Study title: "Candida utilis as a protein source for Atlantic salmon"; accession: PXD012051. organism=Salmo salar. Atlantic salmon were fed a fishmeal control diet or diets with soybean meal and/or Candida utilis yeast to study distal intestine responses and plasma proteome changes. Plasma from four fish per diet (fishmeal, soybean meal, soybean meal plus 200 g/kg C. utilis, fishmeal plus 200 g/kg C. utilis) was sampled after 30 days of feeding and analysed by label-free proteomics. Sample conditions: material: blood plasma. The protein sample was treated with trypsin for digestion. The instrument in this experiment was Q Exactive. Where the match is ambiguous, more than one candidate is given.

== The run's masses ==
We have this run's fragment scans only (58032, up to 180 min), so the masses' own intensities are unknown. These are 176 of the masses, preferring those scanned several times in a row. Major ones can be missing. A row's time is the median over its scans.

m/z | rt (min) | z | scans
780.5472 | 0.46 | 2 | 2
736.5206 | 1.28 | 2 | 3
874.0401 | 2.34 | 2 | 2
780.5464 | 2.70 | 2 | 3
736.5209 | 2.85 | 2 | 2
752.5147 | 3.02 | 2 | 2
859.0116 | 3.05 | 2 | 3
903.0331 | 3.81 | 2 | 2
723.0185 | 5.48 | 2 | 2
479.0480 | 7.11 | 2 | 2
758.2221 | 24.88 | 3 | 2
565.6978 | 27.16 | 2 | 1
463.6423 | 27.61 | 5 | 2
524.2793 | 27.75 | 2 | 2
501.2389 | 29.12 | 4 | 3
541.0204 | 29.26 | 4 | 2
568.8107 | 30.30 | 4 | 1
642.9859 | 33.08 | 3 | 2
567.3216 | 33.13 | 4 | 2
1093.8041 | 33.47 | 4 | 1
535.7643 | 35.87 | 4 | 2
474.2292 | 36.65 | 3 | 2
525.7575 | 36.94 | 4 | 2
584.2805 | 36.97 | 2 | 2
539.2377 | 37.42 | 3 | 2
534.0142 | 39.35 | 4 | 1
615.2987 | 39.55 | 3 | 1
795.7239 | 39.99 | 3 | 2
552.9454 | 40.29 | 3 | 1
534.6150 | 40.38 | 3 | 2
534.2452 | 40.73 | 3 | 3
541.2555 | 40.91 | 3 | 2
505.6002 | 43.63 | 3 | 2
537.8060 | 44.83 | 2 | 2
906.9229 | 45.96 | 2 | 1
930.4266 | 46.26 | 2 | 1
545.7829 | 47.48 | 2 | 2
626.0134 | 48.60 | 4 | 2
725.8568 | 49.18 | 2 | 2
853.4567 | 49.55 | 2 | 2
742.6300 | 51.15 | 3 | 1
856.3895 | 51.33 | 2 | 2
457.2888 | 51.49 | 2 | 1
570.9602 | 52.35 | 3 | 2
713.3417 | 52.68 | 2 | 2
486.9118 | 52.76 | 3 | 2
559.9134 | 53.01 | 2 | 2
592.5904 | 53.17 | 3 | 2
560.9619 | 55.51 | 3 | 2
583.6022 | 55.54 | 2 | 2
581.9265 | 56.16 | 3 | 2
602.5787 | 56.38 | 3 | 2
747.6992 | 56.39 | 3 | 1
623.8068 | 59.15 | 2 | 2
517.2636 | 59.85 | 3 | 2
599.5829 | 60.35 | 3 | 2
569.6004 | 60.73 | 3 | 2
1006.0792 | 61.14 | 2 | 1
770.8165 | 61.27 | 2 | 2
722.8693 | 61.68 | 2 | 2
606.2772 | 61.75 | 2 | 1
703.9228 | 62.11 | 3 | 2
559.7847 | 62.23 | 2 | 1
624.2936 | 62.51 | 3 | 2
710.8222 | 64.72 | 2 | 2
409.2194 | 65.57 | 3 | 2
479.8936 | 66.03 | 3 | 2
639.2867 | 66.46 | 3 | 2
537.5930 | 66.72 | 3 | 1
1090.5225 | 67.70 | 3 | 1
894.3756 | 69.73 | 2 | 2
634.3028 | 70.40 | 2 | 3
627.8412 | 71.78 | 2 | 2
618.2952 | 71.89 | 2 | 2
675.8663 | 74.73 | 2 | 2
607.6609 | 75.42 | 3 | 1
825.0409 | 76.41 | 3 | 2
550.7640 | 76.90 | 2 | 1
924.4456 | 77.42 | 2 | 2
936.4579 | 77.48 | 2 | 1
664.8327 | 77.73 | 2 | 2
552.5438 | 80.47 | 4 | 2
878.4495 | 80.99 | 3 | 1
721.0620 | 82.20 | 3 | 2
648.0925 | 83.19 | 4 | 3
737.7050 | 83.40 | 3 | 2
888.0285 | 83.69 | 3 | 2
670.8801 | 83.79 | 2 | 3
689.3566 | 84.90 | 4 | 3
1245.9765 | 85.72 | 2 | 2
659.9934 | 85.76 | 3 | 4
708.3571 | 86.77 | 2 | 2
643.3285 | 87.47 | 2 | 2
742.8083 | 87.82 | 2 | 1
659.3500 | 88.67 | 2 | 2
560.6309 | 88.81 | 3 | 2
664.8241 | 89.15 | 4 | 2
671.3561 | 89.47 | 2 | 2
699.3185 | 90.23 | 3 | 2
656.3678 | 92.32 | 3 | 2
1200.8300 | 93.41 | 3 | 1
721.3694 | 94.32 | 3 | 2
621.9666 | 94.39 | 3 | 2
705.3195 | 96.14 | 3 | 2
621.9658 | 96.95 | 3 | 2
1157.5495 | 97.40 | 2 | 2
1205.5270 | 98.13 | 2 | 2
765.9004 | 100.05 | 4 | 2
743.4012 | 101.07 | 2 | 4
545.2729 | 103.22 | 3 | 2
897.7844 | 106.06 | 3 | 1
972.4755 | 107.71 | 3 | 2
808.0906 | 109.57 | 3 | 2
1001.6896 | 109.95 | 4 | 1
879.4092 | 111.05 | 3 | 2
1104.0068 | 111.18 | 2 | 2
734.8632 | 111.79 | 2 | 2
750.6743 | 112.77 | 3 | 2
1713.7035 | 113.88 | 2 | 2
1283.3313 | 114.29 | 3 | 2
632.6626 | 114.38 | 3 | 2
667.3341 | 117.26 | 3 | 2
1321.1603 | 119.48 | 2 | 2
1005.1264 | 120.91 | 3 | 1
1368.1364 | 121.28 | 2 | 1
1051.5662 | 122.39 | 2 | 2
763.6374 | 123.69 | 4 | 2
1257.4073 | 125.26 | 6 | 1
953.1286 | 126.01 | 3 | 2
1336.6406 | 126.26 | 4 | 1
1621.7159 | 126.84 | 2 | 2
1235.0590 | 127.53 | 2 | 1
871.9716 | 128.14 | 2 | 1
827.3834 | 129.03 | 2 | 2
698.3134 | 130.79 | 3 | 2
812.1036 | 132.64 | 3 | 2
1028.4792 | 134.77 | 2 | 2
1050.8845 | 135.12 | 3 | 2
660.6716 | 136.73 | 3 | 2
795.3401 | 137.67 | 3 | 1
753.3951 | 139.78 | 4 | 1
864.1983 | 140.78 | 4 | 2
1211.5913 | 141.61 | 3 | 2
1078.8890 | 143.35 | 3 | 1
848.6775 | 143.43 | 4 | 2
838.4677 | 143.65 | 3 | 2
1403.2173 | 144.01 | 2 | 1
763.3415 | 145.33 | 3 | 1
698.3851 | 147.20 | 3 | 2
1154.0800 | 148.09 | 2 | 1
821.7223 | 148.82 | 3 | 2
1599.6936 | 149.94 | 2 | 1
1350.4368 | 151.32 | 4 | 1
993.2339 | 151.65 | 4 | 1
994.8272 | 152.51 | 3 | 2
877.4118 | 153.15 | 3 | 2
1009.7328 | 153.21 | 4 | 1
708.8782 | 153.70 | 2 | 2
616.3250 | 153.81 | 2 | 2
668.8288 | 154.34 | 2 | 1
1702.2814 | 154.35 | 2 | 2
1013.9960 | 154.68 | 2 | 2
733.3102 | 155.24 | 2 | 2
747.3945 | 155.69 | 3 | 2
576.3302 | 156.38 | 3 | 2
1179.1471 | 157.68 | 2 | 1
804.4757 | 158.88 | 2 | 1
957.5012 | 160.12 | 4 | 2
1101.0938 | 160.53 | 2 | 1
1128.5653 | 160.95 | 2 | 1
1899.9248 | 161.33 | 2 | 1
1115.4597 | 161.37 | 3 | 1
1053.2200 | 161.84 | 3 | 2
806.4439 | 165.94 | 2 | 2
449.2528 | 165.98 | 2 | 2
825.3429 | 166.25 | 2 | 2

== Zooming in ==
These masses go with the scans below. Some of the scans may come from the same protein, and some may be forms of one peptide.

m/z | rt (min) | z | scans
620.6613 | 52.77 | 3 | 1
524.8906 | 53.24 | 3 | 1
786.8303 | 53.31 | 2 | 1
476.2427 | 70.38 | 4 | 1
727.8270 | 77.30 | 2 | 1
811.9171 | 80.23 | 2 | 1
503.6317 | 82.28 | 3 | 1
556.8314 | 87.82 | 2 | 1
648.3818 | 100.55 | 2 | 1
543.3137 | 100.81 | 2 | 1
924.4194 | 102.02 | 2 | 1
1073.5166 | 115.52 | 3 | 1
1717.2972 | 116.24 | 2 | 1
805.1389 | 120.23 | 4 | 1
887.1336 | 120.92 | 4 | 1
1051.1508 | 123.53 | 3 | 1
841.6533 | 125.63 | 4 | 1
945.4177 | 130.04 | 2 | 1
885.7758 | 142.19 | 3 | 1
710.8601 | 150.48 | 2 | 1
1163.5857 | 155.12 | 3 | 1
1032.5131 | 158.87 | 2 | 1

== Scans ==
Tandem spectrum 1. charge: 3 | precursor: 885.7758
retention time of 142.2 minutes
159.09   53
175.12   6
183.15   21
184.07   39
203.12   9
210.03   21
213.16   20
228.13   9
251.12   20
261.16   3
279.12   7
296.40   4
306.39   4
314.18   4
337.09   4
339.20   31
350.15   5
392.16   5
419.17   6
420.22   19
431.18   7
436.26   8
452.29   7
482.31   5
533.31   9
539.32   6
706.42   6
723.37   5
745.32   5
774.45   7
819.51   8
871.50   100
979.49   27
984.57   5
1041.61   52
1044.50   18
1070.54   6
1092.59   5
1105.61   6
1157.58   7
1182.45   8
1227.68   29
ID: FMASM[Oxidation]GTNDSASPLWGLPLQLSWK via the M+2 peak 55% or FMASMGTNDSASP[Oxidation]LWGLPLQLSWK via the M+2 peak 25%
Same sequence; the site is what is uncertain.
Source protein: Protein LEG1 homolog (LOC106607754, A0A1S3S853)
Peak assignments (top candidate): immonium W at 159.09 | a2 at 251.12 | b2 at 279.12 | internal PLQ at 339.20 | b3 at 350.15 | b4-H2O at 419.17 | y3 at 420.22 | y7²⁺ at 436.26 | internal LPLQ at 452.29 | y4 at 533.31 | y6 at 774.45 | y7 at 871.50 | y9 at 1041.61 | y10 at 1227.68

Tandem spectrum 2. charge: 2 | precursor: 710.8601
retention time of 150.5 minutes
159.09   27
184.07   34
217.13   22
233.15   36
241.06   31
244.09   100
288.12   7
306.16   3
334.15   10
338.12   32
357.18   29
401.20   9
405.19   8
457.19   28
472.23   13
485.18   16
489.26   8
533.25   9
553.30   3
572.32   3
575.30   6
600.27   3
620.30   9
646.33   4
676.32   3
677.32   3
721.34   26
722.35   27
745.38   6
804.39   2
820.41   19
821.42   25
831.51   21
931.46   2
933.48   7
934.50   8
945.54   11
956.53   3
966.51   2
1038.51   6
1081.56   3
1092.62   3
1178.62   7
ID: DQILGAFWAGETL 75%
Source protein: Protein LEG1 homolog (LOC106607754, A0A1S3S853), if the peptide is right
Peak assignments: immonium W at 159.09 | y2 at 233.15 | b2 at 244.09 | internal GET at 288.12 | b3 at 357.18 | y4-H2O at 401.20 | internal AFW at 405.19 | y5-H2O at 472.23 | y6 at 676.32 | b7 at 745.38 | b8 at 931.46

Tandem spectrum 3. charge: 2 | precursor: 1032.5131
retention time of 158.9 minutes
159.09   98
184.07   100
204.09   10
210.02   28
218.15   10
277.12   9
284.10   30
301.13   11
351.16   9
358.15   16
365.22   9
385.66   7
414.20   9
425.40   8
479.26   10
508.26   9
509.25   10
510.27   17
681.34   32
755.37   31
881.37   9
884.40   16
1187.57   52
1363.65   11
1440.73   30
ID: [Gln->pyro-Glu]-QIVWNGPVGVFEFENFAK 99%
Source protein: Phosphoglycerate kinase (pgk1, B5DFX8)
Peak assignments: immonium W at 159.09 | y2 at 218.15 | internal FE at 277.12 | internal WN at 301.13 | internal WNG at 358.15 | y3 at 365.22 | y4 at 479.26 | b4 at 510.27 | b6 at 681.34 | y6 at 755.37 | y7 at 884.40 | y10 at 1187.57 | y13 at 1440.73

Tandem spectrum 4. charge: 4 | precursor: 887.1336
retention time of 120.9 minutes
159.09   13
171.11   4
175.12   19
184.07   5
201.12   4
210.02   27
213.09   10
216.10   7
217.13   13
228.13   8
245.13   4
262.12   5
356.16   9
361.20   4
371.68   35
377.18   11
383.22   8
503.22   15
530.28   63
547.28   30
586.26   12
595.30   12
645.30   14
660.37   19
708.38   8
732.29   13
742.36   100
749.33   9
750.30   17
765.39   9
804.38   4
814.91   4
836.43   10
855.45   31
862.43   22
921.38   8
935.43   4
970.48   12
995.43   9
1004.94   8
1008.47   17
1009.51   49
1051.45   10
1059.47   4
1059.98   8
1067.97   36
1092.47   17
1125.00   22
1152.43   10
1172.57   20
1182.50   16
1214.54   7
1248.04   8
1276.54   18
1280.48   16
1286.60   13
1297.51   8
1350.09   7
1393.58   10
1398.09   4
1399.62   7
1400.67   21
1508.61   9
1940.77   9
ID: TGGTGFGGDPFGMDLGAFMREN[Deamidated]DEDDIPDFHAR 30% or TGGTGFGGDPFGMDLGAFMRENDEDDIPDFHAR via the M+1 peak 5%
Either deamidation, or the instrument picked a heavier isotope.
Source protein: Fibrinogen alpha chain isoform X1 (fga, A0A1S3SBW9), if the peptide is right
Peak assignments (top candidate): internal LG at 171.11 | y1 at 175.12 | internal DP at 213.09 | b3 at 216.10 | internal PF-CO at 217.13 | internal PF at 245.13 | internal GFG at 262.12 | b5-H2O at 356.16 | y6²⁺ at 371.68 | y3 at 383.22 | b6-H2O at 503.22 | y4 at 530.28 | y5 at 645.30 | b9-H2O at 732.29 | y6 at 742.36 | b9 at 750.30 | y7 at 855.45 | y8 at 970.48 | y16-H2O²⁺ at 995.43 | b12 at 1051.45 | y19²⁺ at 1125.00 | parent³⁺ at 1182.50 | y10 at 1214.54 | y21²⁺ at 1248.04 | y22²⁺ at 1276.54 | b14 at 1297.51 | y23²⁺ at 1350.09 | b27-H2O²⁺ at 1393.58 | b29²⁺ at 1508.61

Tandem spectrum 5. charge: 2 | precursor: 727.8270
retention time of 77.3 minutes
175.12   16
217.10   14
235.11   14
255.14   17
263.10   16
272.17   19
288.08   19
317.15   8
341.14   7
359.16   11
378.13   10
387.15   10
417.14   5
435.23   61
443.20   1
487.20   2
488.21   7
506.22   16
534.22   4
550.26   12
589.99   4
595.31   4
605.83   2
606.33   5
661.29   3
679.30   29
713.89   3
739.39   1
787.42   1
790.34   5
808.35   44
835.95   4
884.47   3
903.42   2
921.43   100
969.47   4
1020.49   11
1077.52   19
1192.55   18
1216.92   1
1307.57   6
ID: FDDGVLEEDYPR 99%
Source protein: Vitronectin (LOC106581031, A0A1S3NSE7)
Peak assignments: y1 at 175.12 | a2 at 235.11 | y2-NH3 at 255.14 | b2 at 263.10 | y2 at 272.17 | internal DDG at 288.08 | b3 at 378.13 | internal DDGV at 387.15 | b4-H2O at 417.14 | y3 at 435.23 | internal LEED at 487.20 | a5 at 506.22 | b5 at 534.22 | y4 at 550.26 | y5-H2O at 661.29 | y5 at 679.30 | y6-H2O at 790.34 | y6 at 808.35 | y7-H2O at 903.42 | y7 at 921.43 | y8 at 1020.49 | y9 at 1077.52 | y10 at 1192.55 | y11 at 1307.57

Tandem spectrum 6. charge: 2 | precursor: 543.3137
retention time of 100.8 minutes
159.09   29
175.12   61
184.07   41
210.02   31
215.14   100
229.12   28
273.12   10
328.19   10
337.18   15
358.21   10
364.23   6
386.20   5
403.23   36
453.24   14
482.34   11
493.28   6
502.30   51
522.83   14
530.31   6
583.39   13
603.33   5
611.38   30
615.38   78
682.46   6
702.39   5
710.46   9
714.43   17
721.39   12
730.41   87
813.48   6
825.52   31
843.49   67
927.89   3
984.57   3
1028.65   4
ID: EIIDIVLDR 50% or EIIDLVLDR 50%
I/L variants: identical fragment masses.
Source protein: Tubulin alpha chain (LOC106567090, A0A1S3LLQ8)
Peak assignments (top candidate): y1 at 175.12 | a2 at 215.14 | internal ID at 229.12 | y2-NH3 at 273.12 | internal DIV at 328.19 | y3-NH3 at 386.20 | y3 at 403.23 | b4-H2O at 453.24 | y4 at 502.30 | y5 at 615.38 | y6 at 730.41 | y7 at 843.49

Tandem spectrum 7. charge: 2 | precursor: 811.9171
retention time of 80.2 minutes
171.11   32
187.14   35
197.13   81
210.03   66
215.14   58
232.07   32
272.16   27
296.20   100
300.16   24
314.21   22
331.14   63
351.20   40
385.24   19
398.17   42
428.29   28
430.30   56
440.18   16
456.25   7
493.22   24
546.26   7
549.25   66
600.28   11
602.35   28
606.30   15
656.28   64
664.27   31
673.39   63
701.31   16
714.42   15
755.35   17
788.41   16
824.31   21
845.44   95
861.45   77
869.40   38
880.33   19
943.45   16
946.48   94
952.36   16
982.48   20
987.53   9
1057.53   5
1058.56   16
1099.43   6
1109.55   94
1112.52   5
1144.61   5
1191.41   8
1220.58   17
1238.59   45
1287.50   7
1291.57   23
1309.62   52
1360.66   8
ID: LTVAEYTGDAGDALVK 99%
Source protein: Fibrinogen alpha chain isoform X1 (fga, A0A1S3SBW9)
Peak assignments: internal VA at 171.11 | a2 at 187.14 | b2-H2O at 197.13 | b2 at 215.14 | internal TVA at 272.16 | b3-H2O at 296.20 | internal VAE at 300.16 | b3 at 314.21 | b4 at 385.24 | y4 at 430.30 | y6 at 602.35 | y7 at 673.39 | y8 at 788.41 | y9 at 845.44 | y10 at 946.48 | y11 at 1109.55 | y12-H2O at 1220.58 | y12 at 1238.59 | y13 at 1309.62

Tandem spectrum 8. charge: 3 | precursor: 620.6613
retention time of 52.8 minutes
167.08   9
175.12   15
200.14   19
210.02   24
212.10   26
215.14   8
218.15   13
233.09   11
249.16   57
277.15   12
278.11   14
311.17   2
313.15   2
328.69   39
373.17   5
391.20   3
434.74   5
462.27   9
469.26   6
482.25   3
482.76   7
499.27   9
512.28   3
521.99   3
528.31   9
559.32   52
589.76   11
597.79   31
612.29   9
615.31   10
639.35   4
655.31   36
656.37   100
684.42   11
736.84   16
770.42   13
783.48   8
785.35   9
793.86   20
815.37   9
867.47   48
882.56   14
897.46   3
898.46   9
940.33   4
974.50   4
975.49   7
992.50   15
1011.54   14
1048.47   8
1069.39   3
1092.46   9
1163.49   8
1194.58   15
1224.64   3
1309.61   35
ID: no reliable match

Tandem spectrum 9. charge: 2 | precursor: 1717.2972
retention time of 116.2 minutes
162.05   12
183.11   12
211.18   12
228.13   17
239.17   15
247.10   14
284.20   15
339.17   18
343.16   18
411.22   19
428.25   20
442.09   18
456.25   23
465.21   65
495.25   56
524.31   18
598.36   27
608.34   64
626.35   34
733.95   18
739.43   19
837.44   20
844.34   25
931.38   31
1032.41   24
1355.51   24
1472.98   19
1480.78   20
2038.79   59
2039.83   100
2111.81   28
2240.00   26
ID: GLIGDGLIQVQVQAPAEAAEDYC[Carbamidomethyl]TSYTDC[Carbamidomethyl]SAK via the M+3 peak 85%
Source protein: Protein LEG1 homolog (LOC106607754, A0A1S3S853)
Peak assignments: internal QV at 228.13 | b3 at 284.20 | internal IGDG at 343.16 | a5 at 428.25 | b5 at 456.25 | y4 at 465.21 | b6-H2O at 495.25 | a7 at 598.36 | b7-H2O at 608.34 | b7 at 626.35 | b8 at 739.43 | y7 at 844.34 | y8 at 931.38 | y9 at 1032.41 | y11 at 1355.51 | y18 at 2038.79

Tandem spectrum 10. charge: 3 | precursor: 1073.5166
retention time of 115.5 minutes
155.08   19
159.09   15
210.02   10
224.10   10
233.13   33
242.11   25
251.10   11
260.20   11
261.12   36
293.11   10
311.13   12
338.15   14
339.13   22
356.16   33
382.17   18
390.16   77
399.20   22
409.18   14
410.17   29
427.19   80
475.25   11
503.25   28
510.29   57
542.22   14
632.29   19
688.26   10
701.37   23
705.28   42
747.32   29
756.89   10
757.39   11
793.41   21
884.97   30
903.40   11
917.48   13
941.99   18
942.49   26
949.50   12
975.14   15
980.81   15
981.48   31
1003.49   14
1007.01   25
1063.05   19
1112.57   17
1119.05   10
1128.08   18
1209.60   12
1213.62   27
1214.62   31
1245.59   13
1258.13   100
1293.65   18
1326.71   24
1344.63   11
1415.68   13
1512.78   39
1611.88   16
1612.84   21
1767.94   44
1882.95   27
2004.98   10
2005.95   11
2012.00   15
ID: YDPGSNAPYEIEN[Deamidated]GVVWLTYRPADYSLK 80%
Source protein: Fibrinogen alpha chain isoform X1 (fga, A0A1S3SBW9), if the peptide is right
Peak assignments: immonium W at 159.09 | internal PGS-H2O at 224.10 | internal PGS at 242.11 | a2 at 251.10 | y2 at 260.20 | internal PGSN at 356.16 | internal PYE at 390.16 | internal PGSNA at 427.19 | y8²⁺ at 475.25 | internal PYEI at 503.25 | y4 at 510.29 | internal PYEIE at 632.29 | b7-NH3 at 688.26 | b7 at 705.28 | internal PYEIEN[Deamidated] at 747.32 | y12²⁺ at 756.89 | y12²⁺ 13C at 757.39 | y7 at 793.41 | y16²⁺ at 941.99 | y16²⁺ 13C at 942.49 | y8 at 949.50 | y26³⁺ at 980.81 | y18²⁺ at 1063.05 | y9 at 1112.57 | y19-NH3²⁺ at 1119.05 | y10 at 1213.62 | y10 13C at 1214.62 | y11 at 1326.71 | y12 at 1512.78 | y13 at 1611.88 | y15 at 1767.94 | y16 at 1882.95 | y17 at 2012.00

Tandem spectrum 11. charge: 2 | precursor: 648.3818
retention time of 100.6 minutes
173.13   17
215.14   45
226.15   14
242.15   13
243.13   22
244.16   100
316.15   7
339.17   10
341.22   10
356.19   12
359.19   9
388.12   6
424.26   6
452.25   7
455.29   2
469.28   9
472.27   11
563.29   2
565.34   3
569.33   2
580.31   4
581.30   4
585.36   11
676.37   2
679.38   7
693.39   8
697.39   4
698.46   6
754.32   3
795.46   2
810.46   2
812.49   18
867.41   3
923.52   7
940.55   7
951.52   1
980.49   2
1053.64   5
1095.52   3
ID: ELLQNLILDPK 99%
Source protein: Protein LEG1 homolog (LOC106607754, A0A1S3S853)
Peak assignments: a2 at 215.14 | y2-H2O at 226.15 | internal LQ at 242.15 | b2 at 243.13 | y2 at 244.16 | internal NLI at 341.22 | internal LQN at 356.19 | y3 at 359.19 | internal LILD at 455.29 | internal LLQN at 469.28 | y4 at 472.27 | b5-H2O at 580.31 | b5-NH3 at 581.30 | y5 at 585.36 | b6-H2O at 693.39 | y7-NH3 at 795.46 | y7 at 812.49 | y8-NH3 at 923.52 | y8 at 940.55 | y9 at 1053.64

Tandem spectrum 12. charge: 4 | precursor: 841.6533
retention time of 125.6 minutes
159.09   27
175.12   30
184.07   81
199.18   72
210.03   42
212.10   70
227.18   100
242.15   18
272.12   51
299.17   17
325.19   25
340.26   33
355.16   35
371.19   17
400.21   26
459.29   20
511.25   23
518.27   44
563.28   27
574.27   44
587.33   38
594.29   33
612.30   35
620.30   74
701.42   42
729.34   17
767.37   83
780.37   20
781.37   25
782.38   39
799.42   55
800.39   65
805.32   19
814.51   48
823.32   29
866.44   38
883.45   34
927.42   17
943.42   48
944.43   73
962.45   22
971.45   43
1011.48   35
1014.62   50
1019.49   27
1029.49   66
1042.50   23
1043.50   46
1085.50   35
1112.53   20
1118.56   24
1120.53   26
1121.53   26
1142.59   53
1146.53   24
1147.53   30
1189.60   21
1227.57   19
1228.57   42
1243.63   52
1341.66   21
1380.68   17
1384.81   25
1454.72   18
ID: VLQEGDSAPNIADLSTEENHTLYVFGWMAR 90%
Source protein: Protein LEG1 homolog (LOC106607754, A0A1S3S853)
Peak assignments: immonium W at 159.09 | y1 at 175.12 | internal NIA at 299.17 | internal PNI at 325.19 | internal LQE at 371.19 | internal PNIAD at 511.25 | y4 at 563.28 | y5 at 620.30 | b7 at 729.34 | y6 at 767.37 | b8-H2O at 782.38 | b8 at 800.39 | y7 at 866.44 | y15²⁺ at 927.42 | y16-NH3²⁺ at 962.45 | b10 at 1011.48 | y8 at 1029.49 | y19²⁺ at 1120.53 | y9 at 1142.59 | y10 at 1243.63 | y11 at 1380.68

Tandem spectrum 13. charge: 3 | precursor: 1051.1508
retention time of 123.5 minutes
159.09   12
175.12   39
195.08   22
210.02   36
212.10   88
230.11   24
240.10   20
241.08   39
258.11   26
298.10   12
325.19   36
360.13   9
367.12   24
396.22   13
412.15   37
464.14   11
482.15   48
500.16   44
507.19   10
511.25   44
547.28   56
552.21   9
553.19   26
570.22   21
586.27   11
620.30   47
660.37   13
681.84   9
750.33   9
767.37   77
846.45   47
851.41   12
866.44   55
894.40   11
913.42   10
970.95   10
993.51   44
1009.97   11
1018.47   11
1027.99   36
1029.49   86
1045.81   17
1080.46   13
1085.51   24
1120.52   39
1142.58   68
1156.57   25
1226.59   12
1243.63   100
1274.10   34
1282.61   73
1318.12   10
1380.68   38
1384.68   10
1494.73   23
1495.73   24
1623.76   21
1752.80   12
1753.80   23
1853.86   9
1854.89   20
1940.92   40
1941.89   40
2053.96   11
Compared with scan 12, the neutral mass is about 212.15 Da lighter. Recurring here: that scan's y5, y6, y7, y8, y9, y10, y11 and y19²⁺.
ID: QEGDSAPNIADLSTEENHTLYVFGWMAR 99%
Source protein: Protein LEG1 homolog (LOC106607754, A0A1S3S853)
Peak assignments: immonium W at 159.09 | y1 at 175.12 | internal PN at 212.10 | a2 at 230.11 | b2-H2O at 240.10 | b2-NH3 at 241.08 | b2 at 258.11 | b3-NH3 at 298.10 | internal PNI at 325.19 | internal APNI at 396.22 | b4-H2O at 412.15 | b5-NH3 at 500.16 | internal PNIAD at 511.25 | b6-H2O at 570.22 | y5 at 620.30 | y11-H2O²⁺ at 681.84 | y6-NH3 at 750.33 | y6 at 767.37 | y7 at 866.44 | b9-H2O at 894.40 | y16²⁺ at 970.95 | y17-H2O²⁺ at 1018.47 | y8 at 1029.49 | b11-H2O at 1080.46 | y19²⁺ at 1120.52 | y9 at 1142.58 | y10-NH3 at 1226.59 | y10 at 1243.63 | y22-NH3²⁺ at 1274.10 | y22²⁺ at 1282.61 | y23²⁺ at 1318.12 | y11 at 1380.68 | y12 at 1494.73 | y12 13C at 1495.73 | y13 at 1623.76 | y14 at 1752.80 | y14 13C at 1753.80 | y15 at 1853.86 | y16 at 1940.92 | y17 at 2053.96

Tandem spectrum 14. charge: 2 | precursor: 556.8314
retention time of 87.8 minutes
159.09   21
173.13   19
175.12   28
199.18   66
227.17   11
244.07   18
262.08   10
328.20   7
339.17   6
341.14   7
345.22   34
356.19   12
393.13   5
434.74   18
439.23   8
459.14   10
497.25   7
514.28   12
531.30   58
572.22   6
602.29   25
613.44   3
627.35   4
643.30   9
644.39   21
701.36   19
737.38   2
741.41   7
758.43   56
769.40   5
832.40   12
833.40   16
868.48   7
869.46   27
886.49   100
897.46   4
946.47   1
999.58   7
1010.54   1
ID: LIQNIWGIR 99%
Source protein: Vitronectin (LOC106581031, A0A1S3NSE7)
Peak assignments: immonium W at 159.09 | y1 at 175.12 | a2 at 199.18 | b2 at 227.17 | y3-NH3 at 328.20 | y3 at 345.22 | internal IQN at 356.19 | y4-NH3 at 514.28 | y4 at 531.30 | y5-NH3 at 627.35 | y5 at 644.39 | y6 at 758.43 | y7-NH3 at 869.46 | y7 at 886.49

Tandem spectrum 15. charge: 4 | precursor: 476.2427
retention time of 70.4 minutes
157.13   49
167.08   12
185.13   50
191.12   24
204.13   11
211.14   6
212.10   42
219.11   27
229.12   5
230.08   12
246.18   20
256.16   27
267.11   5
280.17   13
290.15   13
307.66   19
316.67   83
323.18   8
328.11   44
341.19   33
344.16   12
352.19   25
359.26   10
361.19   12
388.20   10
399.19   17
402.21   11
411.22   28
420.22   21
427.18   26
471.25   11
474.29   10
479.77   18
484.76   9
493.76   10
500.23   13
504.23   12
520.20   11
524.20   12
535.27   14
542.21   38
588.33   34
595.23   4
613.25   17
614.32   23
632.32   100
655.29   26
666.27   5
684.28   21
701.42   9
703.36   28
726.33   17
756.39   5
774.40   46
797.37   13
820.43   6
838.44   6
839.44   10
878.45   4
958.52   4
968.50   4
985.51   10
ID: IPDDVDAAFAIAAPGHHGK 99%
Source protein: Vitronectin (LOC106581031, A0A1S3NSE7)
Peak assignments: y2 at 204.13 | b2 at 211.14 | internal AIA at 256.16 | internal AAF at 290.15 | y6²⁺ at 316.67 | y3-H2O at 323.18 | internal PDD at 328.11 | y3 at 341.19 | y7²⁺ at 352.19 | internal AAFA at 361.19 | internal PDDV at 427.18 | y10-NH3²⁺ at 471.25 | y10²⁺ at 479.77 | y5 at 535.27 | internal PDDVD at 542.21 | internal PDDVDA at 613.25 | y6 at 632.32 | b6 at 655.29 | y7 at 703.36 | b7 at 726.33 | y8 at 774.40 | b8 at 797.37 | y10 at 958.52
Further peaks fit a co-eluting peptide: KEHITQTFPNINDLVK/4 at m/z 475.01, with y2 at 246.18 | y3 at 359.26 | y4 at 474.29 | y5 at 588.33 | y6 at 701.42 | b7 at 838.44 | b8 at 985.51

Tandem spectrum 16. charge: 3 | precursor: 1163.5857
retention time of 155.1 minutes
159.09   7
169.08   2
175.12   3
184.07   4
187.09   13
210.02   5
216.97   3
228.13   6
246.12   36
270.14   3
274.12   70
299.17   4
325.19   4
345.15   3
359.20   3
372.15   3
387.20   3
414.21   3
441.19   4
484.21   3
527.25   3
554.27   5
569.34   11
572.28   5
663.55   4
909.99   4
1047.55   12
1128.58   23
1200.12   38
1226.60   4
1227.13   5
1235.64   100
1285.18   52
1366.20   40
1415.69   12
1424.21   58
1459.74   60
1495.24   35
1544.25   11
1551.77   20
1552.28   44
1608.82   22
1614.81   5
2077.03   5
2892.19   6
ID: SWLNAADYVAAAYFQSSLNNSVLFMRPLPSR 90%
Source protein: Protein LEG1 homolog (LOC106607754, A0A1S3S853)
Peak assignments: immonium W at 159.09 | y1 at 175.12 | y4-NH3²⁺ at 228.13 | a2 at 246.12 | b2 at 274.12 | internal LNA at 299.17 | y3 at 359.20 | b3 at 387.20 | internal WLN at 414.21 | b4-NH3 at 484.21 | b5-H2O at 554.27 | y5 at 569.34 | b5 at 572.28 | y19²⁺ at 1128.58 | y24²⁺ at 1366.20 | y28²⁺ at 1551.77 | y28²⁺ 13C at 1552.28

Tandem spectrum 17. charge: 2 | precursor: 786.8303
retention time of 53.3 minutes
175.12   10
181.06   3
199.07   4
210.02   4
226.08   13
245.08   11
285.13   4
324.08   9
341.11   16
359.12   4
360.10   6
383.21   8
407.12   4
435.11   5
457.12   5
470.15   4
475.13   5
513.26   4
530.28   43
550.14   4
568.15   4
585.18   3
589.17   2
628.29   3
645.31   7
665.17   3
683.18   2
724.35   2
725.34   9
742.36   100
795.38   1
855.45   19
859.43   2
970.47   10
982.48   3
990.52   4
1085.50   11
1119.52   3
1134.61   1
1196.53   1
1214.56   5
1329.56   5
ID: ENDEDDIPDFHAR 99%
Source protein: Fibrinogen alpha chain isoform X1 (fga, A0A1S3SBW9)
Peak assignments: y1 at 175.12 | b2-H2O at 226.08 | internal DE at 245.08 | internal FH at 285.13 | b3-H2O at 341.11 | b3 at 359.12 | internal DED at 360.10 | y3 at 383.21 | b4-H2O at 470.15 | internal DEDD at 475.13 | y4-NH3 at 513.26 | y4 at 530.28 | b5-H2O at 585.18 | y5-NH3 at 628.29 | y5 at 645.31 | y6-H2O at 724.35 | y6-NH3 at 725.34 | y6 at 742.36 | y7 at 855.45 | y8 at 970.47 | y9 at 1085.50 | y10-H2O at 1196.53 | y11 at 1329.56

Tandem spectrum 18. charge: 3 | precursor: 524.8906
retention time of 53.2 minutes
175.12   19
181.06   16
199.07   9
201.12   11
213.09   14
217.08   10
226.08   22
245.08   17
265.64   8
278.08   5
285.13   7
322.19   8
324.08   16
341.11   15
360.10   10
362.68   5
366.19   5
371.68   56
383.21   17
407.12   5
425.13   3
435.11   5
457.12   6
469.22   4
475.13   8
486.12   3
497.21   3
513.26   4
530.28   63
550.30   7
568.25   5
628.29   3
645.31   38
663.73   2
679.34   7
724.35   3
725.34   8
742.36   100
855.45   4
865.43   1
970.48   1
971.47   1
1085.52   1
Same neutral mass as scan 17, at another charge and at about the same time. Recurring here: that scan's y1, y3, y4, y5, y6, y7 and y8.
ID: ENDEDDIPDFHAR 99%
Source protein: Fibrinogen alpha chain isoform X1 (fga, A0A1S3SBW9)
Peak assignments: y1 at 175.12 | internal PD at 213.09 | internal DE-CO at 217.08 | b2-H2O at 226.08 | internal DE at 245.08 | y4²⁺ at 265.64 | internal FH at 285.13 | b3-H2O at 341.11 | internal DED at 360.10 | y6-H2O²⁺ at 362.68 | y3-NH3 at 366.19 | y6²⁺ at 371.68 | y3 at 383.21 | internal DEDD at 475.13 | internal PDFH at 497.21 | y4-NH3 at 513.26 | y4 at 530.28 | internal PDFHA at 568.25 | y5-NH3 at 628.29 | y5 at 645.31 | y6-H2O at 724.35 | y6-NH3 at 725.34 | y6 at 742.36 | y7 at 855.45 | y8 at 970.48

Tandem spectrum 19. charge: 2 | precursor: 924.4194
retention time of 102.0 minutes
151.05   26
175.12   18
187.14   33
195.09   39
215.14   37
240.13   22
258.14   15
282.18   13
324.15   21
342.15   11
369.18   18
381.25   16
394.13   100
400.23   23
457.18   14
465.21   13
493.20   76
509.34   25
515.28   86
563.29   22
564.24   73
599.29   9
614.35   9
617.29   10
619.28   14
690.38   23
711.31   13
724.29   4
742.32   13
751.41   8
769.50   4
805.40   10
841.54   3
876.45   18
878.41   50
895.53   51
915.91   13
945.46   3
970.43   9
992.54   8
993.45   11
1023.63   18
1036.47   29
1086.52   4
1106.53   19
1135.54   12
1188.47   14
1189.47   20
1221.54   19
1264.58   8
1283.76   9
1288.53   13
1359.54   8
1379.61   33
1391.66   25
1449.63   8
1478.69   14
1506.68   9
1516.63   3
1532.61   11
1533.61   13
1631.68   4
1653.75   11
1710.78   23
ID: HGFDGLDLDWEYPGAR 99%
Source protein: chitinase (LOC106577510, A0A1S3N6L1)
Peak assignments: y1 at 175.12 | b2 at 195.09 | b3-H2O at 324.15 | b3 at 342.15 | y4 at 400.23 | b4 at 457.18 | y5 at 563.29 | b7-H2O at 724.29 | b7 at 742.32 | y7 at 878.41 | parent-NH3²⁺ at 915.91 | b9 at 970.43 | y8 at 993.45 | y9 at 1106.53 | y10 at 1221.54 | y12 at 1391.66 | y13 at 1506.68 | y14 at 1653.75 | y15 at 1710.78

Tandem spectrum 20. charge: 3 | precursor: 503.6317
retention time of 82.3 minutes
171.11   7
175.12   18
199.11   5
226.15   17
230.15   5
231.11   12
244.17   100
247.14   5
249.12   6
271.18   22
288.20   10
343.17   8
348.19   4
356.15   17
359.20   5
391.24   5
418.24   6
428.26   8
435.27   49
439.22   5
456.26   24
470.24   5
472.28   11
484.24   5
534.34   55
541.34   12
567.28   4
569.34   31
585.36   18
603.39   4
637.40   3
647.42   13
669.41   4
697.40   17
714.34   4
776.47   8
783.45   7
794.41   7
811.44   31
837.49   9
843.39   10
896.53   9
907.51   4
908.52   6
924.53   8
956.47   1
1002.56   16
Compared with scan 11, the neutral mass is about 213.12 Da heavier. The peaks in common include scan 11's y2, y3, y4 and y5. Shifted by that mass: that scan's b2 to 456.26 (b4 here).
ID: GRELLQNLILDPK 99%
Source protein: Protein LEG1 homolog (LOC106607754, A0A1S3S853)
Peak assignments: y2-H2O at 226.15 | y2 at 244.17 | b3 at 343.17 | y3 at 359.20 | a4 at 428.26 | b4 at 456.26 | y4 at 472.28 | a5 at 541.34 | b5 at 569.34 | y5 at 585.36 | b6 at 697.40 | a7 at 783.45 | b7-NH3 at 794.41 | b7 at 811.44 | a8 at 896.53 | b8 at 924.53
Further peaks fit a co-eluting peptide: EFTKPEEIVFLR/3 at m/z 503.28, with y1 at 175.12 | y2 at 288.20 | y3 at 435.27 | y4 at 534.34 | y5 at 647.42 | y6 at 776.47 | y8 at 1002.56

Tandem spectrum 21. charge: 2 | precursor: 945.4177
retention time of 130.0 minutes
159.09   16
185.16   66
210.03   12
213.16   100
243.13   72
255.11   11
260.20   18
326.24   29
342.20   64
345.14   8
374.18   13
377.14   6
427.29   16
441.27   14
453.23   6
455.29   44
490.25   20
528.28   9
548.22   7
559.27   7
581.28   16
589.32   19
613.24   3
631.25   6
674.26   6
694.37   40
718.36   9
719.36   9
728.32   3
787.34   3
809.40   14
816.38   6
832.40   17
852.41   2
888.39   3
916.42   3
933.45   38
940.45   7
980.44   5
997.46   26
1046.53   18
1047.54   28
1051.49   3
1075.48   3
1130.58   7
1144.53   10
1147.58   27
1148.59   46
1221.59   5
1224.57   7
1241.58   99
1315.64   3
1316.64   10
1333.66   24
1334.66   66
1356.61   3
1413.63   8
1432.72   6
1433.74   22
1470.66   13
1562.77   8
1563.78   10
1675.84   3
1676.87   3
ID: GGTGFGGDPFGMDLGAFMR 99%
Source protein: Fibrinogen alpha chain isoform X1 (fga, A0A1S3SBW9)
Peak assignments: b4-H2O at 255.11 | internal FGGD at 377.14 | y3 at 453.23 | internal PFGMD at 548.22 | y5 at 581.28 | b8-H2O at 631.25 | y6 at 694.37 | y7 at 809.40 | y17²⁺ at 888.39 | y8 at 940.45 | y9-NH3 at 980.44 | y9 at 997.46 | y10 at 1144.53 | y11-NH3 at 1224.57 | y11 at 1241.58 | y12 at 1356.61 | y13 at 1413.63 | y14 at 1470.66

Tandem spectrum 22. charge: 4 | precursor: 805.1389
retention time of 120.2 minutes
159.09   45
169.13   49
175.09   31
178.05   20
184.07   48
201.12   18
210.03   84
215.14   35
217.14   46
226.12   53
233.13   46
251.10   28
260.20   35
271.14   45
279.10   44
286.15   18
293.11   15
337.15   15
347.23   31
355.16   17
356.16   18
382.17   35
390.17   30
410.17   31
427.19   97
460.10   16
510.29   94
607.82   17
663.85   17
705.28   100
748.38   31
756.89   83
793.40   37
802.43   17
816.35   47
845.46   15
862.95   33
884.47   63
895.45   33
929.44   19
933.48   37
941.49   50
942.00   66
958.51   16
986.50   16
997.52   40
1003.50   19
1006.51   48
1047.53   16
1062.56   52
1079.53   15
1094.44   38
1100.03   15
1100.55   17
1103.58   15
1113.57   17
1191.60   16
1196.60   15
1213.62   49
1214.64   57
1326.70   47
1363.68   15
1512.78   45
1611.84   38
ID: YDPGSNAPYEIENGVVWLTYRPADYSLK 90%
Source protein: Fibrinogen alpha chain isoform X1 (fga, A0A1S3SBW9)
Peak assignments: immonium W at 159.09 | internal SL at 201.12 | internal LT at 215.14 | a2 at 251.10 | y2 at 260.20 | internal NGV at 271.14 | b2 at 279.10 | internal VW at 286.15 | internal YE at 293.11 | y3 at 347.23 | internal PGSN at 356.16 | internal PGSNA at 427.19 | y4 at 510.29 | y11²⁺ at 663.85 | b7 at 705.28 | y12-NH3²⁺ at 748.38 | y12²⁺ at 756.89 | y7 at 793.40 | y15²⁺ at 884.47 | y16²⁺ at 941.49 | y17-NH3²⁺ at 997.52 | y18²⁺ at 1062.56 | b10 at 1094.44 | y10-NH3 at 1196.60 | y10 at 1213.62 | y11 at 1326.70 | y12 at 1512.78 | y13 at 1611.84

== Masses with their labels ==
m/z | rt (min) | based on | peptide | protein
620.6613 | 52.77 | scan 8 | unknown | -
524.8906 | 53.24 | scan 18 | ENDEDDIPDFHAR | fga
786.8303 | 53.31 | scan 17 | ENDEDDIPDFHAR | fga
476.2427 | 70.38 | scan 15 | IPDDVDAAFAIAAPGHHGK | Vitronectin (A0A1S3NSE7)
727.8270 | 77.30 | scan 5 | FDDGVLEEDYPR | Vitronectin (A0A1S3NSE7)
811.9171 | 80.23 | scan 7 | LTVAEYTGDAGDALVK | fga
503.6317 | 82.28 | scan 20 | GRELLQNLILDPK | Protein LEG1 homolog (A0A1S3S853)
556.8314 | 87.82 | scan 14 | LIQNIWGIR | Vitronectin (A0A1S3NSE7)
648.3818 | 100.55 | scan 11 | ELLQNLILDPK | Protein LEG1 homolog (A0A1S3S853)
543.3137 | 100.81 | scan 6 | EIIDIVLDR (I or L uncertain) | Tubulin alpha chain (A0A1S3LLQ8)
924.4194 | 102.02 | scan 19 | HGFDGLDLDWEYPGAR | chitinase (A0A1S3N6L1)
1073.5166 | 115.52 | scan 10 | YDPGSNAPYEIEN[Deamidated]GVVWLTYRPADYSLK (uncertain) | fga, if the peptide is right
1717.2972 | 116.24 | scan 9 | GLIGDGLIQVQVQAPAEAAEDYC[Carbamidomethyl]TSYTDC[Carbamidomethyl]SAK via the M+3 peak | Protein LEG1 homolog (A0A1S3S853)
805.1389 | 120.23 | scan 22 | YDPGSNAPYEIENGVVWLTYRPADYSLK | fga
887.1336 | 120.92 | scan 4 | TGGTGFGGDPFGMDLGAFMREN[Deamidated]DEDDIPDFHAR (only a guess) | fga, if the peptide is right
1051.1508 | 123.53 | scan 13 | QEGDSAPNIADLSTEENHTLYVFGWMAR | Protein LEG1 homolog (A0A1S3S853)
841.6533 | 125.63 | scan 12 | VLQEGDSAPNIADLSTEENHTLYVFGWMAR | Protein LEG1 homolog (A0A1S3S853)
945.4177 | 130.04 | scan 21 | GGTGFGGDPFGMDLGAFMR | fga
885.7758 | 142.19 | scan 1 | FMASM[Oxidation]GTNDSASPLWGLPLQLSWK via the M+2 peak (site uncertain) | Protein LEG1 homolog (A0A1S3S853)
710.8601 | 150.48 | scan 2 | DQILGAFWAGETL (uncertain) | Protein LEG1 homolog (A0A1S3S853), if the peptide is right
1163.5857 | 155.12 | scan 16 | SWLNAADYVAAAYFQSSLNNSVLFMRPLPSR | Protein LEG1 homolog (A0A1S3S853)
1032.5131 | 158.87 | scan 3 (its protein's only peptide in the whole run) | [Gln->pyro-Glu]-QIVWNGPVGVFEFENFAK | pgk1 (rests on one peptide)

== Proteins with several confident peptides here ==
- Scans 1, 9, 11, 12, 13, 16 and 20: 7 peptides of Protein LEG1 homolog (LOC106607754, A0A1S3S853). These scans cover residues 72-95, 144-175, 243-303 and 329-341 of its 363 residues. Scan 2 may belong here too.
- Scans 5, 14 and 15: 3 peptides of Vitronectin (LOC106581031, A0A1S3NSE7). These scans cover residues 280-288, 315-326 and 335-353 of its 680 residues.
- Scans 7, 17, 18, 21 and 22: 4 peptides of Fibrinogen alpha chain isoform X1 (fga, A0A1S3SBW9). These scans cover residues 443-474, 620-635 and 701-728 of its 740 residues. Scans 4 and 10 may belong here too.